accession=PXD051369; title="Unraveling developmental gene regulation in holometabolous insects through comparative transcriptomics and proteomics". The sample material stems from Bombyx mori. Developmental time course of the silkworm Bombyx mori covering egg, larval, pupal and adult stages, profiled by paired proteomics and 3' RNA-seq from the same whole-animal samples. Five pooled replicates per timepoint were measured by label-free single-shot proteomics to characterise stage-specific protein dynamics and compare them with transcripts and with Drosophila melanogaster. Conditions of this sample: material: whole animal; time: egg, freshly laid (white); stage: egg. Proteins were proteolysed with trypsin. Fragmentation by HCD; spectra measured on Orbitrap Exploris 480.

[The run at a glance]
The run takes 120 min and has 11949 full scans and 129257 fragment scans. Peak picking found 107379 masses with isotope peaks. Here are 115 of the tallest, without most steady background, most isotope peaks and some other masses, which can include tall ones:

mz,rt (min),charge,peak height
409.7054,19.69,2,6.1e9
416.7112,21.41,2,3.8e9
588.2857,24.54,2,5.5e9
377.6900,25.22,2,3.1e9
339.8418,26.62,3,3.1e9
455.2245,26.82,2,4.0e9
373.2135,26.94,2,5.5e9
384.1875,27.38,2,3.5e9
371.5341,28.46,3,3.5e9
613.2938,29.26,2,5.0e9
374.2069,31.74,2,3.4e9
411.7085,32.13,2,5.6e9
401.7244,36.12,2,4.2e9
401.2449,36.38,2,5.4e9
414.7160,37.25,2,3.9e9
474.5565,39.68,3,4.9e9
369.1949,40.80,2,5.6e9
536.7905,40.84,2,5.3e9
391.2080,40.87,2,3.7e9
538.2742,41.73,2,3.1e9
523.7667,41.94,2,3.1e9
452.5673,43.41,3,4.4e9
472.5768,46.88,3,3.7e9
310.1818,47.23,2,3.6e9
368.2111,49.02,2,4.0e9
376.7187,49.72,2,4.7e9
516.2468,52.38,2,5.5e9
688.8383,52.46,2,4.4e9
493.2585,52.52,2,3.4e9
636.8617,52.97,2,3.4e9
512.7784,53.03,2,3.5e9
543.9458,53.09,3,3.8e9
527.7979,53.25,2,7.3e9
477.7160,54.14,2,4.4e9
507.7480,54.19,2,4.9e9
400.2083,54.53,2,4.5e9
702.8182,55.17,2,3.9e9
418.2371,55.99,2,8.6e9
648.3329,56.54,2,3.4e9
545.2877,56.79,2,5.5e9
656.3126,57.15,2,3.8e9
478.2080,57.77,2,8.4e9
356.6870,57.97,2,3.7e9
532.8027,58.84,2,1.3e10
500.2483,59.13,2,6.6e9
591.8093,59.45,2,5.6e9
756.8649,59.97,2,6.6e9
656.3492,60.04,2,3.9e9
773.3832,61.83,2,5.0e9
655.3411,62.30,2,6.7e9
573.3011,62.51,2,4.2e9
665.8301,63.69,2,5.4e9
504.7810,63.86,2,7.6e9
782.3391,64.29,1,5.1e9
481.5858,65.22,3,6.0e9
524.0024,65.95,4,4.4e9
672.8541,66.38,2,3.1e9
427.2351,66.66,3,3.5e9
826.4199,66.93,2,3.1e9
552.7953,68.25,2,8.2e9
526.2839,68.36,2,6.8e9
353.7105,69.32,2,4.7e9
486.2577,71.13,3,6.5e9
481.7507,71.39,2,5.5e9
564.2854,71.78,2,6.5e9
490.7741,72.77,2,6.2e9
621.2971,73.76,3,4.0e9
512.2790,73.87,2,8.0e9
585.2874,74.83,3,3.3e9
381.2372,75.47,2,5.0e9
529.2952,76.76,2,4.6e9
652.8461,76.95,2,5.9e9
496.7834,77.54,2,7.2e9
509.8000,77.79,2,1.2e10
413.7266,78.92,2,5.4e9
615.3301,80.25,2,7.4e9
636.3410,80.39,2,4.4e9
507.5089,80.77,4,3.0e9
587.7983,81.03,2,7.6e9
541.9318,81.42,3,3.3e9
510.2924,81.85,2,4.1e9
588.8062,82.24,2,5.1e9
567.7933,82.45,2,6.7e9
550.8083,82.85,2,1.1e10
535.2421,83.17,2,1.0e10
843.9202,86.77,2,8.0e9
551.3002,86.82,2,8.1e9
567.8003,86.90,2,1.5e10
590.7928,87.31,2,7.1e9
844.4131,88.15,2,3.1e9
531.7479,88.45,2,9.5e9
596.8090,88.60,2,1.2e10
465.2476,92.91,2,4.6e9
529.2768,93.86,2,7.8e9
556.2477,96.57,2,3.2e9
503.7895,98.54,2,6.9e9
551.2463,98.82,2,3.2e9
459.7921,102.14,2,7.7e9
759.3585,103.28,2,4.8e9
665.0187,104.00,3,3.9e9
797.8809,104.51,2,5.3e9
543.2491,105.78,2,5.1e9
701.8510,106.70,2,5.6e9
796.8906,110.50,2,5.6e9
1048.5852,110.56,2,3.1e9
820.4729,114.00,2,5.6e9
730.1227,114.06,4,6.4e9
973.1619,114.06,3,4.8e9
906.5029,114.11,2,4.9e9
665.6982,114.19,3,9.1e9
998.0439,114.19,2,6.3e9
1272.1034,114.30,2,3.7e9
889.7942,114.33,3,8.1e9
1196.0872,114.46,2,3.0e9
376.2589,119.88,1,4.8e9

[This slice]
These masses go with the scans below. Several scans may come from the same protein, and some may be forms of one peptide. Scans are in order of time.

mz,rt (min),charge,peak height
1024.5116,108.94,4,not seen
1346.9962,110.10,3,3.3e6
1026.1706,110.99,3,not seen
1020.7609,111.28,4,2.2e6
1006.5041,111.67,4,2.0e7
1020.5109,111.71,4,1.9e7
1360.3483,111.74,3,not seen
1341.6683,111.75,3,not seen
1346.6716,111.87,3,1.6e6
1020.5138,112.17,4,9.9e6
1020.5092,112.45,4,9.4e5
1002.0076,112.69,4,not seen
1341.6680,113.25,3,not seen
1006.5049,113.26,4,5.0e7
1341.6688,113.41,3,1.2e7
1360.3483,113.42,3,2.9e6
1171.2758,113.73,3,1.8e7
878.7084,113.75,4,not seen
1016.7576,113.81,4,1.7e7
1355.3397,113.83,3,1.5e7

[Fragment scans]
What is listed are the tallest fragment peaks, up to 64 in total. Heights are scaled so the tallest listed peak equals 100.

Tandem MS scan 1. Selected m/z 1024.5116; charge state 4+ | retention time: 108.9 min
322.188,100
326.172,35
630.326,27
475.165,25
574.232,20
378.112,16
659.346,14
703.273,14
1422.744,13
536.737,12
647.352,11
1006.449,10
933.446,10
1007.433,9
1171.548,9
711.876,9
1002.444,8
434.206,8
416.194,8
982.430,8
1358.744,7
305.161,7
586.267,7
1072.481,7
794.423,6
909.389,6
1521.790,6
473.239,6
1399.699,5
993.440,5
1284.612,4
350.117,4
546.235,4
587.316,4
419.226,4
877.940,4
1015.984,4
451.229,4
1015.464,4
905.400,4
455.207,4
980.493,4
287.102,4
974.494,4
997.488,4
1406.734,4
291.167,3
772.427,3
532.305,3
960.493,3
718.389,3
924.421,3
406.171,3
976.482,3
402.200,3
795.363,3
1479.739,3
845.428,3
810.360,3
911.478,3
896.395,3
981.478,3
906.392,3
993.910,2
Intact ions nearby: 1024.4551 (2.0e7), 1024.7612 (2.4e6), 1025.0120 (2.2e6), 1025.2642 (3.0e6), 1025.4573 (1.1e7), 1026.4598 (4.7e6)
What each peak is: 455.207 = b7++, 473.239 = y5-H2O, 536.737 = b8++, 586.267 = b9++, 659.346 = y7, 711.876 = y14++, 772.427 = y8, 795.363 = b6, 877.940 = b15++, 909.389 = b7, 1072.481 = b8, 1171.548 = b9, 1284.612 = b10, 1358.744 = y14-CH4SO, 1422.744 = y14
Interpretation: H(cam)VC(cam)NNLNYVISGINVYNQDADIVPVVM(ox)AHLPAGTSAR - very weak or (cam)-HVC(cam)NNLNYVISGINVYNQDADIVPVVM(ox)AHLPAGTSAR - very weak
Source protein: Egg-specific protein (693022, Q17219), if the peptide is right

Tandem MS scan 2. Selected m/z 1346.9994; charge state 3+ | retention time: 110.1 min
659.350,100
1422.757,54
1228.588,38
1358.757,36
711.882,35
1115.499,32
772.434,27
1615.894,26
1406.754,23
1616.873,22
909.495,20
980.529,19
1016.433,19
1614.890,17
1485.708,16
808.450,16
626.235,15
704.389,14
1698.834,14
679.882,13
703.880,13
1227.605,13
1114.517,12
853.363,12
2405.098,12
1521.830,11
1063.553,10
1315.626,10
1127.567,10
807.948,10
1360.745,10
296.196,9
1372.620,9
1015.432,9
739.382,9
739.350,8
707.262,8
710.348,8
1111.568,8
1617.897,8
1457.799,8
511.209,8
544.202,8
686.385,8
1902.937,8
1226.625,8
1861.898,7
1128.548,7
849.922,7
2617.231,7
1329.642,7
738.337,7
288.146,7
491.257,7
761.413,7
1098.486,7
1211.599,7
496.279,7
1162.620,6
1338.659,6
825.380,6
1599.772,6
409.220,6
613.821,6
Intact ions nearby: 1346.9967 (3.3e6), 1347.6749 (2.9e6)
What each peak is: 296.196 = int. VPV, 491.257 = y5, 511.209 = b4, 613.821 = y12++, 626.235 = b5, 659.350 = y7, 679.882 = y14-CH4SO++, 711.882 = y14++, 761.413 = y15++, 772.434 = y8, 849.922 = b15++, 853.363 = b7, 909.495 = y9, 980.529 = y10, 1016.433 = b8, 1098.486 = b9-NH3, 1115.499 = b9, 1127.567 = y11, 1211.599 = y23-H2O++, 1226.625 = y12, 1228.588 = b10, 1315.626 = b11, 1358.757 = y14-CH4SO, 1372.620 = b12, 1422.757 = y14, 1485.708 = b13, 1521.830 = y15, 1599.772 = b14, 1617.897 = y16-NH3, 1698.834 = b15, 1861.898 = b16, 2405.098 = b21, 2617.231 = b23
Interpretation: HVC(cam)NN(deam)LNYVISGINVYNQDADIVPVVM(ox)AHLPAGTSAR - weak or HVC(cam)NNLN(deam)YVISGINVYNQDADIVPVVM(ox)AHLPAGTSAR - very weak
Source protein: Egg-specific protein (693022, Q17219)

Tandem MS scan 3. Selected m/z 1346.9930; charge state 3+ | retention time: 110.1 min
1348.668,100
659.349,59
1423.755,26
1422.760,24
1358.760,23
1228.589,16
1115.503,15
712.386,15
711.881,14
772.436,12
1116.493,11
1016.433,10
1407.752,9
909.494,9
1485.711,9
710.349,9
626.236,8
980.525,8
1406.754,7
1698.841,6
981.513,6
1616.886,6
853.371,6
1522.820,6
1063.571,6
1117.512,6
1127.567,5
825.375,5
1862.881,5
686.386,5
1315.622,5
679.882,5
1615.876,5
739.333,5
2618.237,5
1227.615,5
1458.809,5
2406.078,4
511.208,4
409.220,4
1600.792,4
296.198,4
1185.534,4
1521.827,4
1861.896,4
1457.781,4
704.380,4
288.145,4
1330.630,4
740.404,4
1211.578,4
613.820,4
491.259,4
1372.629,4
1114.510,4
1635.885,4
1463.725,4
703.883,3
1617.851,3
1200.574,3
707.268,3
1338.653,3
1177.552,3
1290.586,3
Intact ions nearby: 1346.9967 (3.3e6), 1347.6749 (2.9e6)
What each peak is: 296.198 = int. VPV, 491.259 = y5, 511.208 = b4, 613.820 = y12++, 626.236 = b5, 659.349 = y7, 679.882 = y14-CH4SO++, 711.881 = y14++, 712.386 = y14++ isotope, 739.333 = b6, 772.436 = y8, 825.375 = a7, 853.371 = b7, 909.494 = y9, 980.525 = y10, 1016.433 = b8, 1063.571 = y11-CH4SO, 1115.503 = b9, 1127.567 = y11, 1228.589 = b10, 1315.622 = b11, 1348.668 = b24-H2O++, 1358.760 = y14-CH4SO, 1372.629 = b12, 1422.760 = y14, 1423.755 = y14 isotope, 1485.711 = b13, 1521.827 = y15, 1522.820 = y15 isotope, 1616.886 = y16-H2O, 1698.841 = b15, 1861.896 = b16
Interpretation: HVC(cam)NN(deam)LNYVISGINVYNQDADIVPVVM(ox)AHLPAGTSAR - strong or HVC(cam)N(deam)NLNYVISGINVYNQDADIVPVVM(ox)AHLPAGTSAR - very weak
Source protein: Egg-specific protein (693022, Q17219)

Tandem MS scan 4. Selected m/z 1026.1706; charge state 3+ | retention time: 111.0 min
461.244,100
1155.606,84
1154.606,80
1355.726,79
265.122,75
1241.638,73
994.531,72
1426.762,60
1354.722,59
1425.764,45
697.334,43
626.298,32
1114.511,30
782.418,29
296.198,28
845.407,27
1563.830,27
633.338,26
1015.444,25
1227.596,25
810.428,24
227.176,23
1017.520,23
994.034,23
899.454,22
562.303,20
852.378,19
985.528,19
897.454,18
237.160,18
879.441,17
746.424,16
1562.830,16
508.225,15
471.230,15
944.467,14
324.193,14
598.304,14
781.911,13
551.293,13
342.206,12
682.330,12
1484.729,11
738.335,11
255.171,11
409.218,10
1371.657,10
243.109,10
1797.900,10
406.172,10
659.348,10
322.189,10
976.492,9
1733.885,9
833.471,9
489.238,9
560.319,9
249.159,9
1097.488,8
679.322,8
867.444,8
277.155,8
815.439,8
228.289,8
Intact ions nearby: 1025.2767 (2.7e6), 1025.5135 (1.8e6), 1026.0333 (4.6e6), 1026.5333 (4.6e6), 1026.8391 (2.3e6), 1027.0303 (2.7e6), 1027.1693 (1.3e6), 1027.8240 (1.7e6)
What each peak is: 265.122 = y2, 296.198 = int. VPV, 406.172 = int. YNQ, 461.244 = y4, 508.225 = b8++, 738.335 = b6, 852.378 = b7, 1015.444 = b8, 1097.488 = b9-NH3, 1114.511 = b9, 1227.596 = b10, 1371.657 = b12, 1484.729 = b13
Interpretation: HVC(cam)NNLNYVISGINVYNQDADIVPVVM(ox) - strong
Source protein: Egg-specific protein (693022, Q17219)

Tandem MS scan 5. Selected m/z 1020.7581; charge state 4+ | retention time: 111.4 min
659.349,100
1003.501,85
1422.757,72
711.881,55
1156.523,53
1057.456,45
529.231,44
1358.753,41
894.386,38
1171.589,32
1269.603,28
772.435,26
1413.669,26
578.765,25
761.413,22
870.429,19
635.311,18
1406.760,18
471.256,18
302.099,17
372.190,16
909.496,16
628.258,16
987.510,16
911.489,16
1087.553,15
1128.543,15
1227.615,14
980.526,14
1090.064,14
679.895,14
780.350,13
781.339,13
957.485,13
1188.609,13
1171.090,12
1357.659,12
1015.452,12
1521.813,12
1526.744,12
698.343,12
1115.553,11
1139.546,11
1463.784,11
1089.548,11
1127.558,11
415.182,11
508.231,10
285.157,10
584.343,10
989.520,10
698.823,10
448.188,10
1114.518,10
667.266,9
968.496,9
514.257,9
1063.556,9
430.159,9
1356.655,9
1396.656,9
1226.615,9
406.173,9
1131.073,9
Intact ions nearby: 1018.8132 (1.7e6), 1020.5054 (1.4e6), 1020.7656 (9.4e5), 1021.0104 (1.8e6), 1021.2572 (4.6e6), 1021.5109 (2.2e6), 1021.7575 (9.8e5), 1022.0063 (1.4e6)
What each peak is: 285.157 = int. GIN, 302.099 = int. DAD, 372.190 = int. SGIN, 406.173 = int. YNQ, 415.182 = int. DADI, 430.159 = int. QDAD, 529.231 = b8++, 578.765 = b9++, 635.311 = b10++, 659.349 = y7, 667.266 = b5, 698.823 = b12-NH3++, 711.881 = y14++, 761.413 = y15++, 772.435 = y8, 780.350 = b6, 870.429 = b15++, 894.386 = b7, 909.496 = y9, 968.496 = y19++, 980.526 = y10, 1057.456 = b8, 1089.548 = y21++, 1127.558 = y11, 1156.523 = b9, 1171.090 = y22++, 1171.589 = y22++ isotope, 1226.615 = y12, 1269.603 = b10, 1356.655 = b11, 1357.659 = b11 isotope, 1358.753 = y14-CH4SO, 1396.656 = b12-NH3, 1413.669 = b12, 1422.757 = y14, 1521.813 = y15, 1526.744 = b13
Interpretation: (ac)-HVC(cam)NNLNYVISGINVYNQDADIVPVVM(ox)AHLPAGTSAR - weak
Source protein: Egg-specific protein (693022, Q17219), if the peptide is right

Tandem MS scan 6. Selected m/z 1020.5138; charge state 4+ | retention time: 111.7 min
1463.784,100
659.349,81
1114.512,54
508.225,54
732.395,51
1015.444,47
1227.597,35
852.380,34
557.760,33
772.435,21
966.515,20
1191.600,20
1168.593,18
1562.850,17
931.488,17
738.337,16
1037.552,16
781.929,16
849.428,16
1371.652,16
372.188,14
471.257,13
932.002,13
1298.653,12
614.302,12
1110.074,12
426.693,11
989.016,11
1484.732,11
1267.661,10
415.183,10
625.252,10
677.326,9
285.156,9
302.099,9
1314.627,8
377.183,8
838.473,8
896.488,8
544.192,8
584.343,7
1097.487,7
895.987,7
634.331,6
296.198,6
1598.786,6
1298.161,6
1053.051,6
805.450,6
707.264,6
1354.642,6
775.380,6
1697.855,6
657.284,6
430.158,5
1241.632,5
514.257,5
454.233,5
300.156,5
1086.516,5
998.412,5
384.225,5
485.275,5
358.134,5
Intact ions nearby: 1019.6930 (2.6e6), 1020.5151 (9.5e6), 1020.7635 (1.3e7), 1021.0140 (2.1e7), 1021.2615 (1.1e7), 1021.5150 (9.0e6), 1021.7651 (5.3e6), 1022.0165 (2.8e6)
Compared with scan 4, this peptide measures about 1002.54 Da heavier. The peaks in common include that scan's b6, b7, b8, b8++, b9, b10, b12 and b13. Moved by the same mass: scan 4's y2 to 1267.661 (y12 here), y4 to 1463.784 (y14 here).
What each peak is: 285.156 = int. GIN, 296.198 = int. VPV, 300.156 = int. ADI, 302.099 = int. DAD, 358.134 = int. NQD, 372.188 = int. SGIN, 377.183 = int. NYV, 384.225 = int. GINV, 415.183 = int. DADI, 426.693 = b7++, 430.158 = int. QDAD, 508.225 = b8++, 557.760 = b9++, 614.302 = b10++, 625.252 = b5, 634.331 = y12++, 659.349 = y7, 677.326 = b12-H2O++, 732.395 = y14++, 738.337 = b6, 772.435 = y8, 781.929 = y15++, 838.473 = y16++, 849.428 = b15++, 852.380 = b7, 895.987 = y17++, 896.488 = y17++ isotope, 966.515 = y9, 989.016 = y19++, 998.412 = b8-NH3, 1015.444 = b8, 1037.552 = y10, 1053.051 = y20++, 1086.516 = a9, 1097.487 = b9-NH3, 1110.074 = y21++, 1114.512 = b9, 1168.593 = y11, 1191.600 = y22++, 1227.597 = b10, 1267.661 = y12, 1298.161 = y24++, 1298.653 = y24++ isotope, 1314.627 = b11, 1371.652 = b12, 1463.784 = y14, 1484.732 = b13, 1562.850 = y15, 1598.786 = b14, 1697.855 = b15
Interpretation: HVC(cam)NNLNYVISGINVYNQDADIVPVVMAH(cam)LPAGTSAR - strong
Source protein: Egg-specific protein (693022, Q17219)

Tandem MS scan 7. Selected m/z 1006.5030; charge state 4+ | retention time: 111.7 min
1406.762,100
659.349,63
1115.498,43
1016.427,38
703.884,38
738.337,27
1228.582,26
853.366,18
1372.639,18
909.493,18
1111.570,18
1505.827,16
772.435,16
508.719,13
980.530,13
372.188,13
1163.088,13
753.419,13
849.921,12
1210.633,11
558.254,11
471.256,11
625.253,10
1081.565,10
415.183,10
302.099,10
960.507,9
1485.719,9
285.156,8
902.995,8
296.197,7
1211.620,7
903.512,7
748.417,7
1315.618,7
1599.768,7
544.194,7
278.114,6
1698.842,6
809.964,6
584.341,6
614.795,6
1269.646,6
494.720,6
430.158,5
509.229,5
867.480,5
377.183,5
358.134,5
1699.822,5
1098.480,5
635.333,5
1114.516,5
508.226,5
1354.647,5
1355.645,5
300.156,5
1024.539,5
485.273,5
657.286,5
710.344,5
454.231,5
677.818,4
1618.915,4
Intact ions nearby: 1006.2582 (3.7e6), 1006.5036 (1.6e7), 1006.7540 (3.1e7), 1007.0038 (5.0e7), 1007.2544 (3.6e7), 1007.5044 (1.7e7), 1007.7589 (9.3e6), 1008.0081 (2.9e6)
Against scan 3, the neutral mass is about 15.97 Da lighter. Recurring here: that scan's b11, b12, b13, b15, y7, y8, y9 and y10. Shifted by that mass, divided by the ion's charge: that scan's y11 to 1111.570, y14 to 1406.762, y14++ to 703.884, y15 to 1505.827.
What each peak is: 278.114 = int. YN, 285.156 = int. GIN, 296.197 = int. VPV, 300.156 = int. ADI, 302.099 = int. DAD, 358.134 = int. NQD, 372.188 = int. SGIN, 377.183 = int. NVY, 415.183 = int. DADI, 430.158 = int. QDAD, 508.719 = b8++, 558.254 = b9++, 614.795 = b10++, 625.253 = b5, 635.333 = int. PVVMAH, 659.349 = y7, 677.818 = b12-H2O++, 703.884 = y14++, 710.344 = a6, 738.337 = b6, 753.419 = y15++, 772.435 = y8, 809.964 = y16++, 849.921 = b15++, 853.366 = b7, 867.480 = y17++, 902.995 = y18++, 909.493 = y9, 960.507 = y19++, 980.530 = y10, 1016.427 = b8, 1024.539 = y20++, 1081.565 = y21++, 1098.480 = b9-NH3, 1111.570 = y11, 1115.498 = b9, 1163.088 = y22++, 1210.633 = y12, 1228.582 = b10, 1269.646 = y24++, 1315.618 = b11, 1372.639 = b12, 1406.762 = y14, 1485.719 = b13, 1505.827 = y15, 1599.768 = b14, 1618.915 = y16, 1698.842 = b15
Interpretation: HVC(cam)NNLN(deam)YVISGINVYNQDADIVPVVMAHLPAGTSAR - very strong
Source protein: Egg-specific protein (693022, Q17219)

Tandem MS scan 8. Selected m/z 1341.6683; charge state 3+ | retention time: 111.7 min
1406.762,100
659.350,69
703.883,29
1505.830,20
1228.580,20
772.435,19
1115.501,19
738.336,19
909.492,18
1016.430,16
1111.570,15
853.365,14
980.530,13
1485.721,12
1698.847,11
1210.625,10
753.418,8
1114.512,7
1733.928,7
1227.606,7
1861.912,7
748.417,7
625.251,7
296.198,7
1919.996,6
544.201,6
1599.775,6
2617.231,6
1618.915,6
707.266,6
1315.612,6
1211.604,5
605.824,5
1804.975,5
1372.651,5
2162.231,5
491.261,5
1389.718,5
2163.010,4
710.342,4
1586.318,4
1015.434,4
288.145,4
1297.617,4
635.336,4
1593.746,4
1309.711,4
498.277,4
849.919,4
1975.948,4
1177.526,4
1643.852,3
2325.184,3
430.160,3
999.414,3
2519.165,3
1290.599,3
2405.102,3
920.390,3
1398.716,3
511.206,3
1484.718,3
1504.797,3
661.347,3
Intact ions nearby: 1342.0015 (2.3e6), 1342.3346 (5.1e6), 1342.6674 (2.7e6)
The same neutral mass as scan 7, in a different charge state and at about the same time. Recurring here: that scan's y9, y10, y11, y14, y14++, y15, y15++ and y16.
What each peak is: 296.198 = int. VPV, 430.160 = int. QDAD, 491.261 = y5, 498.277 = int. PVVMA, 511.206 = b4, 605.824 = y12++, 625.251 = b5, 635.336 = int. PVVMAH, 659.350 = y7, 703.883 = y14++, 710.342 = a6, 738.336 = b6, 753.418 = y15++, 772.435 = y8, 849.919 = b15++, 853.365 = b7, 909.492 = y9, 980.530 = y10, 1016.430 = b8, 1111.570 = y11, 1115.501 = b9, 1228.580 = b10, 1297.617 = b11-H2O, 1309.711 = y13, 1315.612 = b11, 1406.762 = y14, 1485.721 = b13, 1505.830 = y15, 1599.775 = b14, 1618.915 = y16, 1698.847 = b15, 1733.928 = y17, 1804.975 = y18, 1861.912 = b16, 1919.996 = y19, 1975.948 = b17, 2325.184 = y22, 2405.102 = b21, 2617.231 = b23
Interpretation: HVC(cam)NNLN(deam)YVISGINVYNQDADIVPVVMAHLPAGTSAR - very strong
Source protein: Egg-specific protein (693022, Q17219)

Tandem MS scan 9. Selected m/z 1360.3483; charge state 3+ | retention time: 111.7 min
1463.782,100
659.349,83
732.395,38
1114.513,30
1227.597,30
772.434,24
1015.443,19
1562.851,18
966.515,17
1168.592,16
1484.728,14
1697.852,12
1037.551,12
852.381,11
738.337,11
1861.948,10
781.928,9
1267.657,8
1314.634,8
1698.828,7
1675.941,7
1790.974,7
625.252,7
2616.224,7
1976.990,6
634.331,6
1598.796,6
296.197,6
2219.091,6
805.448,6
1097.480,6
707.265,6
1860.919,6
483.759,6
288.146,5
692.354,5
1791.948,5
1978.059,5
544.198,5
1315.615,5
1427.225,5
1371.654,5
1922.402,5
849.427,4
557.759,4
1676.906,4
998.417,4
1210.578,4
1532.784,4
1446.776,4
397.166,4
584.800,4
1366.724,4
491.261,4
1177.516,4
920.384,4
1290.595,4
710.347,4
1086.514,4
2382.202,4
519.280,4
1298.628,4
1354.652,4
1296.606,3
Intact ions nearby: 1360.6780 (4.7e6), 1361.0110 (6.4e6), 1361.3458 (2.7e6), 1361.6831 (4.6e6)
The same neutral mass as scan 6, at another charge and at about the same time. Shared peaks include that scan's y10, y11, y12, y12++, y14, y14++, y15 and y15++.
What each peak is: 296.197 = int. VPV, 397.166 = b3, 483.759 = y9++, 491.261 = y5, 519.280 = y10++, 557.759 = b9++, 584.800 = y11++, 625.252 = b5, 634.331 = y12++, 659.349 = y7, 692.354 = int. PVVMAH(cam), 710.347 = a6, 732.395 = y14++, 738.337 = b6, 772.434 = y8, 781.928 = y15++, 849.427 = b15++, 852.381 = b7, 966.515 = y9, 998.417 = b8-NH3, 1015.443 = b8, 1037.551 = y10, 1086.514 = a9, 1097.480 = b9-NH3, 1114.513 = b9, 1168.592 = y11, 1210.578 = b10-NH3, 1227.597 = b10, 1267.657 = y12, 1314.634 = b11, 1366.724 = y13, 1371.654 = b12, 1463.782 = y14, 1484.728 = b13, 1562.851 = y15, 1675.941 = y16, 1697.852 = b15, 1790.974 = y17, 1860.919 = b16, 2382.202 = y22
Interpretation: HVC(cam)NNLNYVISGINVYNQDADIVPVVMAH(cam)LPAGTSAR - strong
Source protein: Egg-specific protein (693022, Q17219)

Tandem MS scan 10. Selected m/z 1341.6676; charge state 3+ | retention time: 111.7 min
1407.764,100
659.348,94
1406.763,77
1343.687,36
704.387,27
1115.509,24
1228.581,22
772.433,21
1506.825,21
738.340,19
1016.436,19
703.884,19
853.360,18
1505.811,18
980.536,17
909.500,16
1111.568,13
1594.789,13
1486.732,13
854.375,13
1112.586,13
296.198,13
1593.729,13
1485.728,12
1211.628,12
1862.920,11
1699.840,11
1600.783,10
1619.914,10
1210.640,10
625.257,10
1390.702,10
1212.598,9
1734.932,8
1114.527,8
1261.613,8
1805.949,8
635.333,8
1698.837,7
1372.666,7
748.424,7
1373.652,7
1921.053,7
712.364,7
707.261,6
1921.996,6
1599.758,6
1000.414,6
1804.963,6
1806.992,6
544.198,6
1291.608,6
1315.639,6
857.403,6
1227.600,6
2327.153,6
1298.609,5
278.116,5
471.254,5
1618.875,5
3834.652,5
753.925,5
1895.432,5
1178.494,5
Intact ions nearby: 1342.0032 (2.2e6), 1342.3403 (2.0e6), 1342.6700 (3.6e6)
Same neutral mass as scan 7, at another charge and at about the same time. Recurring here: scan 7's y8, y9, y10, y11, y12, y14, y14++ and y15.
What each peak is: 278.116 = int. YN, 296.198 = int. VPV, 625.257 = b5, 635.333 = int. PVVMAH, 659.348 = y7, 703.884 = y14++, 704.387 = y14++ isotope, 738.340 = b6, 772.433 = y8, 853.360 = b7, 909.500 = y9, 980.536 = y10, 1016.436 = b8, 1111.568 = y11, 1115.509 = b9, 1210.640 = y12, 1212.598 = y23++, 1228.581 = b10, 1298.609 = b11-NH3, 1406.763 = y14, 1407.764 = y14 isotope, 1485.728 = b13, 1486.732 = b13 isotope, 1505.811 = y15, 1506.825 = y15 isotope, 1599.758 = b14, 1698.837 = b15, 1699.840 = b15 isotope, 1804.963 = y18
Interpretation: HVC(cam)NNLN(deam)YVISGINVYNQDADIVPVVMAHLPAGTSAR - very strong
Source protein: Egg-specific protein (693022, Q17219)

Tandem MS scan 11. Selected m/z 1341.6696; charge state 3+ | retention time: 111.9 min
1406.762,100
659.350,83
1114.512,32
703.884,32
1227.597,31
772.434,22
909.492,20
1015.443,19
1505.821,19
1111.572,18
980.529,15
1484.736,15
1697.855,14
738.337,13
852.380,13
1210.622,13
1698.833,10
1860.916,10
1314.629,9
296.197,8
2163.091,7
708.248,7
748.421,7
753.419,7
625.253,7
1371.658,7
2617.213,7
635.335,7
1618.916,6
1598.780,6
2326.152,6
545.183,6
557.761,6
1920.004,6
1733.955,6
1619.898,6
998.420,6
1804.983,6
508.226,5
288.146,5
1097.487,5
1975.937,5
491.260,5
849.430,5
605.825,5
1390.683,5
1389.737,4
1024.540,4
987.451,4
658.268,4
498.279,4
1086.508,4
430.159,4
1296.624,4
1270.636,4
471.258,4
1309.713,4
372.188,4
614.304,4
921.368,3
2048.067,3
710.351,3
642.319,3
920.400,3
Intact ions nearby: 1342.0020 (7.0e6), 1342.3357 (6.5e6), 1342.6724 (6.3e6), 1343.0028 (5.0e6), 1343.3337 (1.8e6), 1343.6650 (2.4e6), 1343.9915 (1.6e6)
Same precursor as scan 8 and at about the same time. A modification may sit on another residue here, which would move the fragments between the two sites. Recurring here: scan 8's y14, y14++, y15, y15++, y16, y17, y18 and y19.
What each peak is: 296.197 = int. VPV, 372.188 = int. SGIN, 430.159 = int. N(deam)QDA, 491.260 = y5, 498.279 = int. PVVMA, 508.226 = b8++, 557.761 = b9++, 605.825 = y12++, 614.304 = b10++, 625.253 = b5, 635.335 = int. PVVMAH, 642.319 = y7-NH3, 659.350 = y7, 703.884 = y14++, 738.337 = b6, 753.419 = y15++, 772.434 = y8, 849.430 = b15++, 852.380 = b7, 909.492 = y9, 980.529 = y10, 987.451 = a8, 998.420 = b8-NH3, 1015.443 = b8, 1024.540 = y20++, 1097.487 = b9-NH3, 1111.572 = y11, 1114.512 = b9, 1227.597 = b10, 1296.624 = b11-H2O, 1309.713 = y13, 1314.629 = b11, 1371.658 = b12, 1389.737 = y14-NH3, 1406.762 = y14, 1484.736 = b13, 1505.821 = y15, 1598.780 = b14, 1618.916 = y16, 1697.855 = b15, 1733.955 = y17, 1804.983 = y18, 1860.916 = b16, 1920.004 = y19, 1975.937 = b17, 2048.067 = y20, 2163.091 = y21, 2326.152 = y22
Interpretation: HVC(cam)NNLNYVISGINVYN(deam)QDADIVPVVMAHLPAGTSAR - very strong
Source protein: Egg-specific protein (693022, Q17219)

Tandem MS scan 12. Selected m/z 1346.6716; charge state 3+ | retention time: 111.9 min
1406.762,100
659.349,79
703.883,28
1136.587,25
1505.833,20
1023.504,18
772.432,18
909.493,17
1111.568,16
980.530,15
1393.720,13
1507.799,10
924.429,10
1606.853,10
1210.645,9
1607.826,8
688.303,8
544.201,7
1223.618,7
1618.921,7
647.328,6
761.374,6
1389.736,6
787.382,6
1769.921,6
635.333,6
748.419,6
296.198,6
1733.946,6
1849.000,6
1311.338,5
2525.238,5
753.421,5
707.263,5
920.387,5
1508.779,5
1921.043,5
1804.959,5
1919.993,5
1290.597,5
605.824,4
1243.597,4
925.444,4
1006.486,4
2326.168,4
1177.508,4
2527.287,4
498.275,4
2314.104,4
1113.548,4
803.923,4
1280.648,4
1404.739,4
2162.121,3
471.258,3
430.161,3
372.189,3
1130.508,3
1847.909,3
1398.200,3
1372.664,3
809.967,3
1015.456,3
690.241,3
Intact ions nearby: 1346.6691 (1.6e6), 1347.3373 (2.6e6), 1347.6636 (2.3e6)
What each peak is: 296.198 = int. VPV, 372.189 = int. SGIN, 430.161 = int. QDAD, 498.275 = int. PVVMA, 605.824 = y12++, 635.333 = int. PVVMAH, 659.349 = y7, 703.883 = y14++, 753.421 = y15++, 772.432 = y8, 809.967 = y16++, 909.493 = y9, 980.530 = y10, 1111.568 = y11, 1130.508 = b9, 1210.645 = y12, 1243.597 = b10, 1389.736 = y14-NH3, 1398.200 = y27++, 1406.762 = y14, 1505.833 = y15, 1618.921 = y16, 1733.946 = y17, 1804.959 = y18, 1919.993 = y19, 2162.121 = y21
Interpretation: H(ox)VC(cam)NNLNYVISGINVYNQDADIVPVVMAHLPAGTSAR - very weak
Source protein: Egg-specific protein (693022, Q17219), if the peptide is right

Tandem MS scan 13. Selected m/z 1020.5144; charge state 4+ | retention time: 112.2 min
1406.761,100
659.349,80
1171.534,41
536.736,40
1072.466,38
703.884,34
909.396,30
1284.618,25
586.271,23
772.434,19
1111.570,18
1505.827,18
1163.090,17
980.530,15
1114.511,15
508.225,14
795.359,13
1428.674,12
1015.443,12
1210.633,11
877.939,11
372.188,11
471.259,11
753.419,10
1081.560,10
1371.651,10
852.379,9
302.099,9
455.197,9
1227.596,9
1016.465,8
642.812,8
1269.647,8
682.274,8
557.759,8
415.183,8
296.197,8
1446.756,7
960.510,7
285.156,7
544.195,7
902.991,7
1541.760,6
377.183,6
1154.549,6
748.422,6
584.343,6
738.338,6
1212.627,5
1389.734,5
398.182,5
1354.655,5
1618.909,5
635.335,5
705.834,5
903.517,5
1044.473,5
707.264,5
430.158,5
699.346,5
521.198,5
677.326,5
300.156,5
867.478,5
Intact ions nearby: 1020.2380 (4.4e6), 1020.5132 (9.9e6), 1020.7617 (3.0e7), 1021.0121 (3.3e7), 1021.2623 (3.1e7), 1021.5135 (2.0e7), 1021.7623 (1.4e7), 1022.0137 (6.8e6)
Relative to scan 11, this peptide measures about 56.04 Da heavier. Recurring here: that scan's y8, y10, y11, y14, y14++, y15, y15++ and y16.
What each peak is: 285.156 = int. GIN, 296.197 = int. VPV, 300.156 = int. ADI, 302.099 = int. DAD, 372.188 = int. SGIN, 377.183 = int. NYV, 398.182 = b6++, 415.183 = int. DADI, 430.158 = int. QDAD, 521.198 = int. YNQD, 536.736 = b8++, 586.271 = b9++, 635.335 = int. PVVMAH, 642.812 = b10++, 659.349 = y7, 677.326 = b11-H2O++, 682.274 = b5, 703.884 = y14++, 705.834 = b12-H2O++, 753.419 = y15++, 772.434 = y8, 795.359 = b6, 867.478 = y17++, 877.939 = b15++, 902.991 = y18++, 909.396 = b7, 960.510 = y19++, 980.530 = y10, 1044.473 = a8, 1072.466 = b8, 1081.560 = y21++, 1111.570 = y11, 1163.090 = y22++, 1171.534 = b9, 1210.633 = y12, 1212.627 = y23++, 1269.647 = y24++, 1284.618 = b10, 1371.651 = b11, 1389.734 = y14-NH3, 1406.761 = y14, 1428.674 = b12, 1505.827 = y15, 1541.760 = b13, 1618.909 = y16
Interpretation: H(cam)VC(cam)NNLNYVISGINVYNQDADIVPVVMAHLPAGTSAR - moderate
Source protein: Egg-specific protein (693022, Q17219), if the peptide is right

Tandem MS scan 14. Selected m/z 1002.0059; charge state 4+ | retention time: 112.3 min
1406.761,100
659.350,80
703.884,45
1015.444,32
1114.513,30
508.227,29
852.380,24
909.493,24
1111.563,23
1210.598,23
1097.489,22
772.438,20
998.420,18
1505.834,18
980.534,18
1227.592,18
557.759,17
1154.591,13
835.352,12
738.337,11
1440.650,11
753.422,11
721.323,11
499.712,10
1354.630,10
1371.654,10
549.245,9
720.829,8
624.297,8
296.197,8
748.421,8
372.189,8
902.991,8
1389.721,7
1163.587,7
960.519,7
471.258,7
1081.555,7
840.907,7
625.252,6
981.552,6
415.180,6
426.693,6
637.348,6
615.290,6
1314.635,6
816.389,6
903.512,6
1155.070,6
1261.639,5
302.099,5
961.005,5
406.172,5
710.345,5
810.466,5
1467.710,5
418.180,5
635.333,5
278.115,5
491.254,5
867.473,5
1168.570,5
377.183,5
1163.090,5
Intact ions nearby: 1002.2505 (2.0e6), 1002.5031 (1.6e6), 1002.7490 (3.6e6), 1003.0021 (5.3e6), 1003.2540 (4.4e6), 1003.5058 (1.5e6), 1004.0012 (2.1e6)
What each peak is: 278.115 = int. NY, 296.197 = int. VPV, 302.099 = int. DAD, 377.183 = int. NYV, 406.172 = int. YNQ, 415.180 = int. DADI, 418.180 = b7-NH3++, 426.693 = b7++, 491.254 = y5, 499.712 = b8-NH3++, 508.227 = b8++, 549.245 = b9-NH3++, 557.759 = b9++, 625.252 = b5, 635.333 = int. PVVMAH, 659.350 = y7, 703.884 = y14++, 710.345 = a6, 738.337 = b6, 753.422 = y15++, 772.438 = y8, 835.352 = b7-NH3, 840.907 = b15++, 852.380 = b7, 867.473 = y17++, 902.991 = y18++, 909.493 = y9, 960.519 = y19++, 980.534 = y10, 998.420 = b8-NH3, 1015.444 = b8, 1081.555 = y21++, 1097.489 = b9-NH3, 1111.563 = y11, 1114.513 = b9, 1154.591 = y22-NH3++, 1163.090 = y22++, 1163.587 = y22++ isotope, 1227.592 = b10, 1314.635 = b11, 1354.630 = b12-NH3, 1371.654 = b12, 1389.721 = y27++, 1406.761 = y14, 1467.710 = b13-NH3, 1505.834 = y15
Interpretation: HVC(cam)NNLNYVISGIN(-nh3)VYNQDADIVPVVMAHLPAGTSAR - very weak
Source protein: Egg-specific protein (693022, Q17219), if the peptide is right

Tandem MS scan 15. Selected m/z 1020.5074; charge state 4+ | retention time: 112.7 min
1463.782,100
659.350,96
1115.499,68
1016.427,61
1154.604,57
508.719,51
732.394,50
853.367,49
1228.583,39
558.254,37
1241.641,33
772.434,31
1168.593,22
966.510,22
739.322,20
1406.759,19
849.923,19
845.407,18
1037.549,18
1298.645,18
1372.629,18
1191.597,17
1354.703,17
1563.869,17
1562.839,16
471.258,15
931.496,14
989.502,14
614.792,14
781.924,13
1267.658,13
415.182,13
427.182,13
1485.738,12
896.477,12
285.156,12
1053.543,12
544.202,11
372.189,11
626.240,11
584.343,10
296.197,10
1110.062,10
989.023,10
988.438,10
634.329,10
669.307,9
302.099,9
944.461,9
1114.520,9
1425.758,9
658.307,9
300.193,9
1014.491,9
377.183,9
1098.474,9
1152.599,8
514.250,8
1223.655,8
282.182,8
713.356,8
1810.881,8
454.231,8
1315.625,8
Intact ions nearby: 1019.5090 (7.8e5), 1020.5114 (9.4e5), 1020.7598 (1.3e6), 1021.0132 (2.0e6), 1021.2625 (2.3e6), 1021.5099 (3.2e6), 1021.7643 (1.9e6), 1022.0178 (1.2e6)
What each peak is: 282.182 = int. LPA, 285.156 = int. GIN, 296.197 = int. VPV, 300.193 = int. VIS, 302.099 = int. DAD, 372.189 = int. SGIN, 377.183 = int. NYV, 415.182 = int. DADI, 634.329 = y12++, 659.350 = y7, 732.394 = y14++, 772.434 = y8, 781.924 = y15++, 931.496 = y18++, 966.510 = y9, 989.023 = y19++, 1037.549 = y10, 1110.062 = y21++, 1114.520 = b9, 1168.593 = y11, 1191.597 = y22++, 1267.658 = y12, 1354.703 = y25++, 1463.782 = y14, 1562.839 = y15
Interpretation: HVC(cam)NNLNYVISGINVYNQDADIVPVVMAH(cam)LPAGTSAR - weak
Source protein: Egg-specific protein (693022, Q17219), if the peptide is right

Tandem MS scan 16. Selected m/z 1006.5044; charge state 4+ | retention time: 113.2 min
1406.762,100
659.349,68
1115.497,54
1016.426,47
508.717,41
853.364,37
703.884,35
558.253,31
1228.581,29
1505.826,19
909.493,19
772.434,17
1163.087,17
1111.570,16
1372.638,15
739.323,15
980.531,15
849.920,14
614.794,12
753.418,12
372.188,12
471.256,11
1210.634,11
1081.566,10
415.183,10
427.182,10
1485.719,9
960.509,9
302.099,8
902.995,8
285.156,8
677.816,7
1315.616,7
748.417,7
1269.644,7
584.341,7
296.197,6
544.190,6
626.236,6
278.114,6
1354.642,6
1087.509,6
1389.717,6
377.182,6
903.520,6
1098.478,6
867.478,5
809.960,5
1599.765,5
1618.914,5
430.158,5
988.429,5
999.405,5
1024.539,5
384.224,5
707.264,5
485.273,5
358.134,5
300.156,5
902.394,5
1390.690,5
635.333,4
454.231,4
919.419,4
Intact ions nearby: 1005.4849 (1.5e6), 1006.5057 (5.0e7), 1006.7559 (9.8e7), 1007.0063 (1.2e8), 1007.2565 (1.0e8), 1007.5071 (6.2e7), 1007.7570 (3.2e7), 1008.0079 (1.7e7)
The same neutral mass as scan 11, in a different charge state. A modification may sit on another residue here, which would move the fragments between the two sites. The peaks in common include scan 11's y10, y11, y14, y14++, y15, y15++, y16 and y20++.
What each peak is: 278.114 = int. NY, 285.156 = int. GIN, 296.197 = int. VPV, 300.156 = int. ADI, 302.099 = int. DAD, 358.134 = int. NQD, 372.188 = int. SGIN, 377.182 = int. NYV, 384.224 = int. GINV, 415.183 = int. DADI, 427.182 = b7++, 430.158 = int. QDAD, 508.717 = b8++, 558.253 = b9++, 614.794 = b10++, 626.236 = b5, 635.333 = int. PVVMAH, 659.349 = y7, 677.816 = b12-H2O++, 703.884 = y14++, 739.323 = b6, 753.418 = y15++, 772.434 = y8, 809.960 = y16++, 849.920 = b15++, 853.364 = b7, 867.478 = y17++, 902.995 = y18++, 909.493 = y9, 960.509 = y19++, 980.531 = y10, 988.429 = a8, 999.405 = b8-NH3, 1016.426 = b8, 1024.539 = y20++, 1081.566 = y21++, 1087.509 = a9, 1098.478 = b9-NH3, 1111.570 = y11, 1115.497 = b9, 1163.087 = y22++, 1210.634 = y12, 1228.581 = b10, 1269.644 = y24++, 1315.616 = b11, 1372.638 = b12, 1406.762 = y14, 1485.719 = b13, 1505.826 = y15, 1599.765 = b14, 1618.914 = y16
Interpretation: HVC(cam)N(deam)NLNYVISGINVYNQDADIVPVVMAHLPAGTSAR - weak or HVC(cam)NN(deam)LNYVISGINVYNQDADIVPVVMAHLPAGTSAR - weak
Source protein: Egg-specific protein (693022, Q17219)

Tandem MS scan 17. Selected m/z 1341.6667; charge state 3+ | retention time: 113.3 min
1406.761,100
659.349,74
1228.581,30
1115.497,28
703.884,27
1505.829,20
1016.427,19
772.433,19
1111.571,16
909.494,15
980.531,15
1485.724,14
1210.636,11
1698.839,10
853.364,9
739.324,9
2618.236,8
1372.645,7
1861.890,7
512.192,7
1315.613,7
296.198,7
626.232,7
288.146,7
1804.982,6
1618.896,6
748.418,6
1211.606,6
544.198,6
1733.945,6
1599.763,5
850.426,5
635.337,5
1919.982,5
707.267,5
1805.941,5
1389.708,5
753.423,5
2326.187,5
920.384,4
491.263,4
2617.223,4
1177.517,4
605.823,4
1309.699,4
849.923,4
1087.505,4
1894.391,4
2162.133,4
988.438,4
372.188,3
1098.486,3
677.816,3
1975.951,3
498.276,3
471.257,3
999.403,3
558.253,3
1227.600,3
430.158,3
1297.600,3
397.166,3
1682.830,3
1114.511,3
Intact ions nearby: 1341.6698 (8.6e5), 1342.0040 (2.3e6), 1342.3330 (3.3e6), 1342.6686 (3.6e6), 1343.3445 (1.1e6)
The same precursor as scan 10, but 2 min later. A modification may sit on another residue here, which would move the fragments between the two sites. The peaks in common include that scan's y9, y10, y11, y12, y14, y14++, y15 and y18.
What each peak is: 296.198 = int. VPV, 372.188 = int. SGIN, 397.166 = b3, 430.158 = int. QDAD, 491.263 = y5, 498.276 = int. PVVMA, 512.192 = b4, 558.253 = b9++, 605.823 = y12++, 626.232 = b5, 635.337 = int. PVVMAH, 659.349 = y7, 677.816 = b12-H2O++, 703.884 = y14++, 739.324 = b6, 753.423 = y15++, 772.433 = y8, 849.923 = b15++, 850.426 = b15++ isotope, 853.364 = b7, 909.494 = y9, 980.531 = y10, 988.438 = a8, 999.403 = b8-NH3, 1016.427 = b8, 1087.505 = a9, 1111.571 = y11, 1115.497 = b9, 1210.636 = y12, 1228.581 = b10, 1297.600 = b11-H2O, 1309.699 = y13, 1315.613 = b11, 1372.645 = b12, 1406.761 = y14, 1485.724 = b13, 1505.829 = y15, 1599.763 = b14, 1618.896 = y16, 1682.830 = b30++, 1698.839 = b15, 1733.945 = y17, 1804.982 = y18, 1861.890 = b16, 1975.951 = b17, 2162.133 = y21, 2617.223 = b23, 2618.236 = b23 isotope
Interpretation: HVC(cam)N(deam)NLNYVISGINVYNQDADIVPVVMAHLPAGTSAR - strong or HVC(cam)NN(deam)LNYVISGINVYNQDADIVPVVMAHLPAGTSAR - very weak
Source protein: Egg-specific protein (693022, Q17219)

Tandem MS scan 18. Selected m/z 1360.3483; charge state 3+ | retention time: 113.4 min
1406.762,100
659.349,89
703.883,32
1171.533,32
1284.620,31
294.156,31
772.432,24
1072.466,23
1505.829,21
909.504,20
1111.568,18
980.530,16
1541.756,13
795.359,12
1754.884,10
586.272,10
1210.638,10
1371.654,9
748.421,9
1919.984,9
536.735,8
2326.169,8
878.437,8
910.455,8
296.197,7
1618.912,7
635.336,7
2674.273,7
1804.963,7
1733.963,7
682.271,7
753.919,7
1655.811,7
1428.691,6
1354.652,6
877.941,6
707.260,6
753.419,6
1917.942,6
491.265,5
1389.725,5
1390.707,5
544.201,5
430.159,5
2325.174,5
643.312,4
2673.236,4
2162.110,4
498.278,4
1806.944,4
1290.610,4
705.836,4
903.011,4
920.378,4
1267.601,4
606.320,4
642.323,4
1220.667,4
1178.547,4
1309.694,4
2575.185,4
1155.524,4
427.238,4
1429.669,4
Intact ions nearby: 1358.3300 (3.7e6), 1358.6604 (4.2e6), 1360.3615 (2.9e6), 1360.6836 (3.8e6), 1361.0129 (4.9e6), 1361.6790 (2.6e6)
The same precursor as scan 9, but 2 min later. A modification may sit on another residue here, which would move the fragments between the two sites. Recurring here: scan 9's y5, y7 and y8.
What each peak is: 294.156 = b2, 296.197 = int. VPV, 427.238 = int. PVVM, 430.159 = int. QDAD, 491.265 = y5, 498.278 = int. PVVMA, 536.735 = b8++, 586.272 = b9++, 635.336 = int. PVVMAH, 642.323 = y7-NH3, 659.349 = y7, 682.271 = b5, 703.883 = y14++, 705.836 = b12-H2O++, 753.419 = y15++, 753.919 = y15++ isotope, 772.432 = y8, 795.359 = b6, 877.941 = b15++, 878.437 = b15++ isotope, 980.530 = y10, 1072.466 = b8, 1111.568 = y11, 1171.533 = b9, 1210.638 = y12, 1267.601 = b10-NH3, 1284.620 = b10, 1309.694 = y13, 1371.654 = b11, 1389.725 = y14-NH3, 1406.762 = y14, 1505.829 = y15, 1541.756 = b13, 1618.912 = y16, 1655.811 = b14, 1754.884 = b15, 1804.963 = y18, 1917.942 = b16, 2162.110 = y21, 2325.174 = y22, 2326.169 = y22 isotope
Interpretation: H(cam)VC(cam)NNLNYVISGINVYNQDADIVPVVMAHLPAGTSAR - moderate
Source protein: Egg-specific protein (693022, Q17219), if the peptide is right

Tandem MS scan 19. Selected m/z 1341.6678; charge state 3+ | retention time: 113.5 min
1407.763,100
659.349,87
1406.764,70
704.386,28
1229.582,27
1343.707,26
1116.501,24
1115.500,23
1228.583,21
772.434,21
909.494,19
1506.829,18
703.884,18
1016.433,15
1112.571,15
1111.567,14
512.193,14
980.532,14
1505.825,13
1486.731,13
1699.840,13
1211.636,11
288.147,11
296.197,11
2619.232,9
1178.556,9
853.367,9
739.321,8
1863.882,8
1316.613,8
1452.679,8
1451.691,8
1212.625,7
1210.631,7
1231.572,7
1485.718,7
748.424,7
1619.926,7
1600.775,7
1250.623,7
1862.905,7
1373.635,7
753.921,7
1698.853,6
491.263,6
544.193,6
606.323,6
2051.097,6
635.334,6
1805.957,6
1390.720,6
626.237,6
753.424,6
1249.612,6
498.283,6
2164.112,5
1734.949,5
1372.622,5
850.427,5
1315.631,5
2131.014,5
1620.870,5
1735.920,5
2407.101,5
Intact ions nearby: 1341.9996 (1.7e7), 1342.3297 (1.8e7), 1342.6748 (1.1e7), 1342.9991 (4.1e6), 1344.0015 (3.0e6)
Same precursor as scan 10, but 2 min later. A modification may sit on another residue here, which would move the fragments between the two sites. Shared peaks include that scan's y8, y9, y10, y11, y12, y14, y14++ and y15.
What each peak is: 296.197 = int. VPV, 491.263 = y5, 512.193 = b4, 626.237 = b5, 635.334 = int. PVVMAH, 659.349 = y7, 703.884 = y14++, 704.386 = y14++ isotope, 739.321 = b6, 753.424 = y15++, 753.921 = y15++ isotope, 772.434 = y8, 853.367 = b7, 909.494 = y9, 980.532 = y10, 1016.433 = b8, 1111.567 = y11, 1112.571 = y11 isotope, 1115.500 = b9, 1116.501 = b9 isotope, 1210.631 = y12, 1212.625 = y23++, 1228.583 = b10, 1229.582 = b10 isotope, 1315.631 = b11, 1372.622 = b12, 1373.635 = b12 isotope, 1406.764 = y14, 1407.763 = y14 isotope, 1485.718 = b13, 1505.825 = y15, 1506.829 = y15 isotope, 1698.853 = b15
Interpretation: HVC(cam)N(deam)NLNYVISGINVYNQDADIVPVVMAHLPAGTSAR - strong or HVC(cam)NN(deam)LNYVISGINVYNQDADIVPVVMAHLPAGTSAR - very weak
Source protein: Egg-specific protein (693022, Q17219)

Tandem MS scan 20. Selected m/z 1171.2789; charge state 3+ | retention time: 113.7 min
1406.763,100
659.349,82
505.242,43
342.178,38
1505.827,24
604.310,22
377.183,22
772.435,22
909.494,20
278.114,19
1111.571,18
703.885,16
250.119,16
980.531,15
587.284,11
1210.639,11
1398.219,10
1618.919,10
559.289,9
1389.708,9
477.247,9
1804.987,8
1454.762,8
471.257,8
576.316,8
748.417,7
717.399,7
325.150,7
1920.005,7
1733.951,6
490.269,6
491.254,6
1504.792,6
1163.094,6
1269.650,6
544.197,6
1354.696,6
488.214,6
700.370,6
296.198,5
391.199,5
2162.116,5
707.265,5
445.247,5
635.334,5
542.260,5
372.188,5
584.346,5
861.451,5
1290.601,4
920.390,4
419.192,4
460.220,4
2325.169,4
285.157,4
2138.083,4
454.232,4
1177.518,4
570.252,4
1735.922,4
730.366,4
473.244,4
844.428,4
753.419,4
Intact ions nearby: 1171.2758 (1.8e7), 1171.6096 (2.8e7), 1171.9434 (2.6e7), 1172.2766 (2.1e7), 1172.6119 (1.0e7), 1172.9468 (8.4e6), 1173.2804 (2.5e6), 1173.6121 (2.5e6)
Relative to scan 9, this peptide measures about 567.21 Da lighter. The peaks in common include that scan's y5, y7 and y8.
What each peak is: 250.119 = int. NY-CO, 278.114 = int. NY, 285.157 = int. GIN, 296.198 = int. VPV, 325.150 = b3-NH3, 342.178 = b3, 372.188 = int. SGIN, 377.183 = int. NYV, 391.199 = int. LNY, 473.244 = y5-H2O, 477.247 = a4, 488.214 = b4-NH3, 490.269 = int. LNYV, 491.254 = y5, 505.242 = b4, 576.316 = a5, 587.284 = b5-NH3, 604.310 = b5, 635.334 = int. PVVMAH, 659.349 = y7, 700.370 = b6-NH3, 703.885 = y14++, 717.399 = b6, 753.419 = y15++, 772.435 = y8, 844.428 = b8-NH3, 861.451 = b8, 909.494 = y9, 980.531 = y10, 1111.571 = y11, 1163.094 = y22++, 1210.639 = y12, 1269.650 = y24++, 1354.696 = y26++, 1398.219 = y27++, 1406.763 = y14, 1454.762 = y28++, 1505.827 = y15, 1618.919 = y16, 1733.951 = y17, 1804.987 = y18, 1920.005 = y19, 2162.116 = y21, 2325.169 = y22
Interpretation: NLNYVISGINVYNQDADIVPVVMAHLPAGTSAR - strong
Source protein: Egg-specific protein (693022, Q17219)

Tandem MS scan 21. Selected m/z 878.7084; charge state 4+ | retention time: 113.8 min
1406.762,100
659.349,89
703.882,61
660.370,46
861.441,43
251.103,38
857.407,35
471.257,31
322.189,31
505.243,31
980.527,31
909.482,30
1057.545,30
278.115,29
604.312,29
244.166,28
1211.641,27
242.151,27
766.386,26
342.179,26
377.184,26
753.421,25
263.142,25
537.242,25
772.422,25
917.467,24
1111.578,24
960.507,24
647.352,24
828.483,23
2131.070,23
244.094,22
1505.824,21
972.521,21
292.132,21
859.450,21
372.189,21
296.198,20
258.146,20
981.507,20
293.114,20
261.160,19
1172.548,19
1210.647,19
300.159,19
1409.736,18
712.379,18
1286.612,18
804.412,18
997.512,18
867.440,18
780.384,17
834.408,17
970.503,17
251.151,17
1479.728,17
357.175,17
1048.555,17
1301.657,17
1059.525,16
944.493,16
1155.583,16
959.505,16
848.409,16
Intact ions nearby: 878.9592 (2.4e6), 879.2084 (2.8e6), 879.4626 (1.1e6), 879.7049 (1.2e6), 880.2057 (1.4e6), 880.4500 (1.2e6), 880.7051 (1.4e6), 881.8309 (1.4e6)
The same neutral mass as scan 20, at another charge and at about the same time. Shared peaks include that scan's y9, y10, y11, y12, y14, y14++, y15 and y15++.
What each peak is: 258.146 = int. ISG, 296.198 = int. VPV, 300.159 = int. ADI, 322.189 = int. AHL, 342.179 = b3, 372.189 = int. SGIN, 377.184 = int. NYV, 505.243 = b4, 604.312 = b5, 659.349 = y7, 703.882 = y14++, 753.421 = y15++, 772.422 = y8, 804.412 = b7, 861.441 = b8, 909.482 = y9, 960.507 = y19++, 980.527 = y10, 1057.545 = y30+++, 1111.578 = y11, 1210.647 = y12, 1211.641 = y12 isotope, 1406.762 = y14, 1505.824 = y15
Interpretation: NLNYVISGINVYNQDADIVPVVMAHLPAGTSAR - strong
Source protein: Egg-specific protein (693022, Q17219)

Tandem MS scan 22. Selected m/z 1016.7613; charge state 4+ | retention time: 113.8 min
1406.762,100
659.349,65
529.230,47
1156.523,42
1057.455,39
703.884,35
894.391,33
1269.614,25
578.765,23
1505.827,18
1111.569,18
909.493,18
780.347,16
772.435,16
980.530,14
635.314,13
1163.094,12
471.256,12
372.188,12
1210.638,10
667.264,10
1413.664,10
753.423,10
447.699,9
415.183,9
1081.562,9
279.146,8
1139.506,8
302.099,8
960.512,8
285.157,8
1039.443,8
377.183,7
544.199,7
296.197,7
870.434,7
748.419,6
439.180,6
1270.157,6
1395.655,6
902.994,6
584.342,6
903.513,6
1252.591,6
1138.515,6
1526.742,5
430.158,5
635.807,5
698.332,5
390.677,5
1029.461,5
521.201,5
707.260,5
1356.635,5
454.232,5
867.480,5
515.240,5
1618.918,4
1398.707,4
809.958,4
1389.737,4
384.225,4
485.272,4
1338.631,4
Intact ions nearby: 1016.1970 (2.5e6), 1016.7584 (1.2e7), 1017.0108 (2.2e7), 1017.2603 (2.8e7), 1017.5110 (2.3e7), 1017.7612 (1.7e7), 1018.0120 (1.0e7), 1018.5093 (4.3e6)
What each peak is: none made
Interpretation: not identified

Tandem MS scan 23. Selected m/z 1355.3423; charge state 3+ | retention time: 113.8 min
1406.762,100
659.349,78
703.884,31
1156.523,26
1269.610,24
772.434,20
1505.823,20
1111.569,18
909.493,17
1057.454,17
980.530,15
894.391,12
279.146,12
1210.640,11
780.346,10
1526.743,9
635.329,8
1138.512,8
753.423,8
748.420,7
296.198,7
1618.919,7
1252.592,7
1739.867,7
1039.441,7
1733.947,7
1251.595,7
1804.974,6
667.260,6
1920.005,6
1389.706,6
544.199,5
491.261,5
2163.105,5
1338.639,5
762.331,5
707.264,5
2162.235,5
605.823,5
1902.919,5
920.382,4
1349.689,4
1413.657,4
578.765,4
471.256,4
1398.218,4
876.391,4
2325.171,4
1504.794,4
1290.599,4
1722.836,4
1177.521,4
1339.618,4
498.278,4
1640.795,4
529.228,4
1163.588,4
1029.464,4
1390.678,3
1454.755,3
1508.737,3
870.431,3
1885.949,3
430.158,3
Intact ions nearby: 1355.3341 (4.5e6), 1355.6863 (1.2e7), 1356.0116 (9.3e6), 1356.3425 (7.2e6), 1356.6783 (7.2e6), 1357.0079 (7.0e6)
Against scan 9, this peptide measures about 15.02 Da lighter. Recurring here: that scan's y5, y7 and y8.
What each peak is: 279.146 = b2, 296.198 = int. VPV, 430.158 = int. QDAD, 491.261 = y5, 498.278 = int. PVVMA, 529.228 = b8++, 578.765 = b9++, 605.823 = y12++, 659.349 = y7, 667.260 = b5, 703.884 = y14++, 753.423 = y15++, 762.331 = b6-H2O, 772.434 = y8, 780.346 = b6, 870.431 = b15++, 894.391 = b7, 909.493 = y9, 980.530 = y10, 1029.464 = a8, 1039.441 = b8-H2O, 1057.454 = b8, 1111.569 = y11, 1138.512 = b9-H2O, 1156.523 = b9, 1210.640 = y12, 1251.595 = b10-H2O, 1252.592 = b10-NH3, 1269.610 = b10, 1338.639 = b11-H2O, 1339.618 = b11-NH3, 1398.218 = y27++, 1406.762 = y14, 1413.657 = b12, 1454.755 = y28++, 1505.823 = y15, 1508.737 = b13-H2O, 1526.743 = b13, 1618.919 = y16, 1640.795 = b14, 1722.836 = b15-NH3, 1733.947 = y17, 1739.867 = b15, 1804.974 = y18, 1902.919 = b16, 1920.005 = y19, 2325.171 = y22
Interpretation: (ac)-HVC(cam)NNLNYVISGINVYNQDADIVPVVMAHLPAGTSAR - weak
Source protein: Egg-specific protein (693022, Q17219), if the peptide is right

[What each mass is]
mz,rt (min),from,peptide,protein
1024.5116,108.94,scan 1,H(cam)VC(cam)NNLNYVISGINVYNQDADIVPVVM(ox)AHLPAGTSAR (only a guess),"Egg-specific protein (Q17219), if the peptide is right"
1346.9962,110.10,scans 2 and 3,HVC(cam)NN(deam)LNYVISGINVYNQDADIVPVVM(ox)AHLPAGTSAR (site uncertain),Egg-specific protein (Q17219)
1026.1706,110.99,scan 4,HVC(cam)NNLNYVISGINVYNQDADIVPVVM(ox),Egg-specific protein (Q17219)
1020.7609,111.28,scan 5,(ac)-HVC(cam)NNLNYVISGINVYNQDADIVPVVM(ox)AHLPAGTSAR (only a guess),"Egg-specific protein (Q17219), if the peptide is right"
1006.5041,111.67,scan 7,HVC(cam)NNLN(deam)YVISGINVYNQDADIVPVVMAHLPAGTSAR,Egg-specific protein (Q17219)
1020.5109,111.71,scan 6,HVC(cam)NNLNYVISGINVYNQDADIVPVVMAH(cam)LPAGTSAR,Egg-specific protein (Q17219)
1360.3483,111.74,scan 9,HVC(cam)NNLNYVISGINVYNQDADIVPVVMAH(cam)LPAGTSAR,Egg-specific protein (Q17219)
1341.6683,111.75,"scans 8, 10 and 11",HVC(cam)NNLNYVISGINVYN(deam)QDADIVPVVMAHLPAGTSAR,Egg-specific protein (Q17219)
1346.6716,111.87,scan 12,H(ox)VC(cam)NNLNYVISGINVYNQDADIVPVVMAHLPAGTSAR (only a guess),"Egg-specific protein (Q17219), if the peptide is right"
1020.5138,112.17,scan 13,H(cam)VC(cam)NNLNYVISGINVYNQDADIVPVVMAHLPAGTSAR (uncertain),"Egg-specific protein (Q17219), if the peptide is right"
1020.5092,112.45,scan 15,HVC(cam)NNLNYVISGINVYNQDADIVPVVMAH(cam)LPAGTSAR (only a guess),"Egg-specific protein (Q17219), if the peptide is right"
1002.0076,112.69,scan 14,HVC(cam)NNLNYVISGIN(-nh3)VYNQDADIVPVVMAHLPAGTSAR (only a guess),"Egg-specific protein (Q17219), if the peptide is right"
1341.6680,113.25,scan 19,HVC(cam)N(deam)NLNYVISGINVYNQDADIVPVVMAHLPAGTSAR (site uncertain),Egg-specific protein (Q17219)
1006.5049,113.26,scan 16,HVC(cam)N(deam)NLNYVISGINVYNQDADIVPVVMAHLPAGTSAR (site uncertain),Egg-specific protein (Q17219)
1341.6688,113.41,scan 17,HVC(cam)N(deam)NLNYVISGINVYNQDADIVPVVMAHLPAGTSAR (site uncertain),Egg-specific protein (Q17219)
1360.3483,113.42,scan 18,H(cam)VC(cam)NNLNYVISGINVYNQDADIVPVVMAHLPAGTSAR (uncertain),"Egg-specific protein (Q17219), if the peptide is right"
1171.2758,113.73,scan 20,NLNYVISGINVYNQDADIVPVVMAHLPAGTSAR,Egg-specific protein (Q17219)
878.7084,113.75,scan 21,NLNYVISGINVYNQDADIVPVVMAHLPAGTSAR,Egg-specific protein (Q17219)
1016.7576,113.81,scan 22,unknown,-
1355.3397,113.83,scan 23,(ac)-HVC(cam)NNLNYVISGINVYNQDADIVPVVMAHLPAGTSAR (uncertain),"Egg-specific protein (Q17219), if the peptide is right"

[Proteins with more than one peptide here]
- Scans 2, 3, 4, 6, 7, 8, 9, 10, 11, 16, 17, 19, 20 and 21: 3 peptides of Egg-specific protein (693022, Q17219). These scans cover residues 413-449 of its 559 residues. Scans 1, 5, 12, 13, 14, 15, 18 and 23 may belong here too.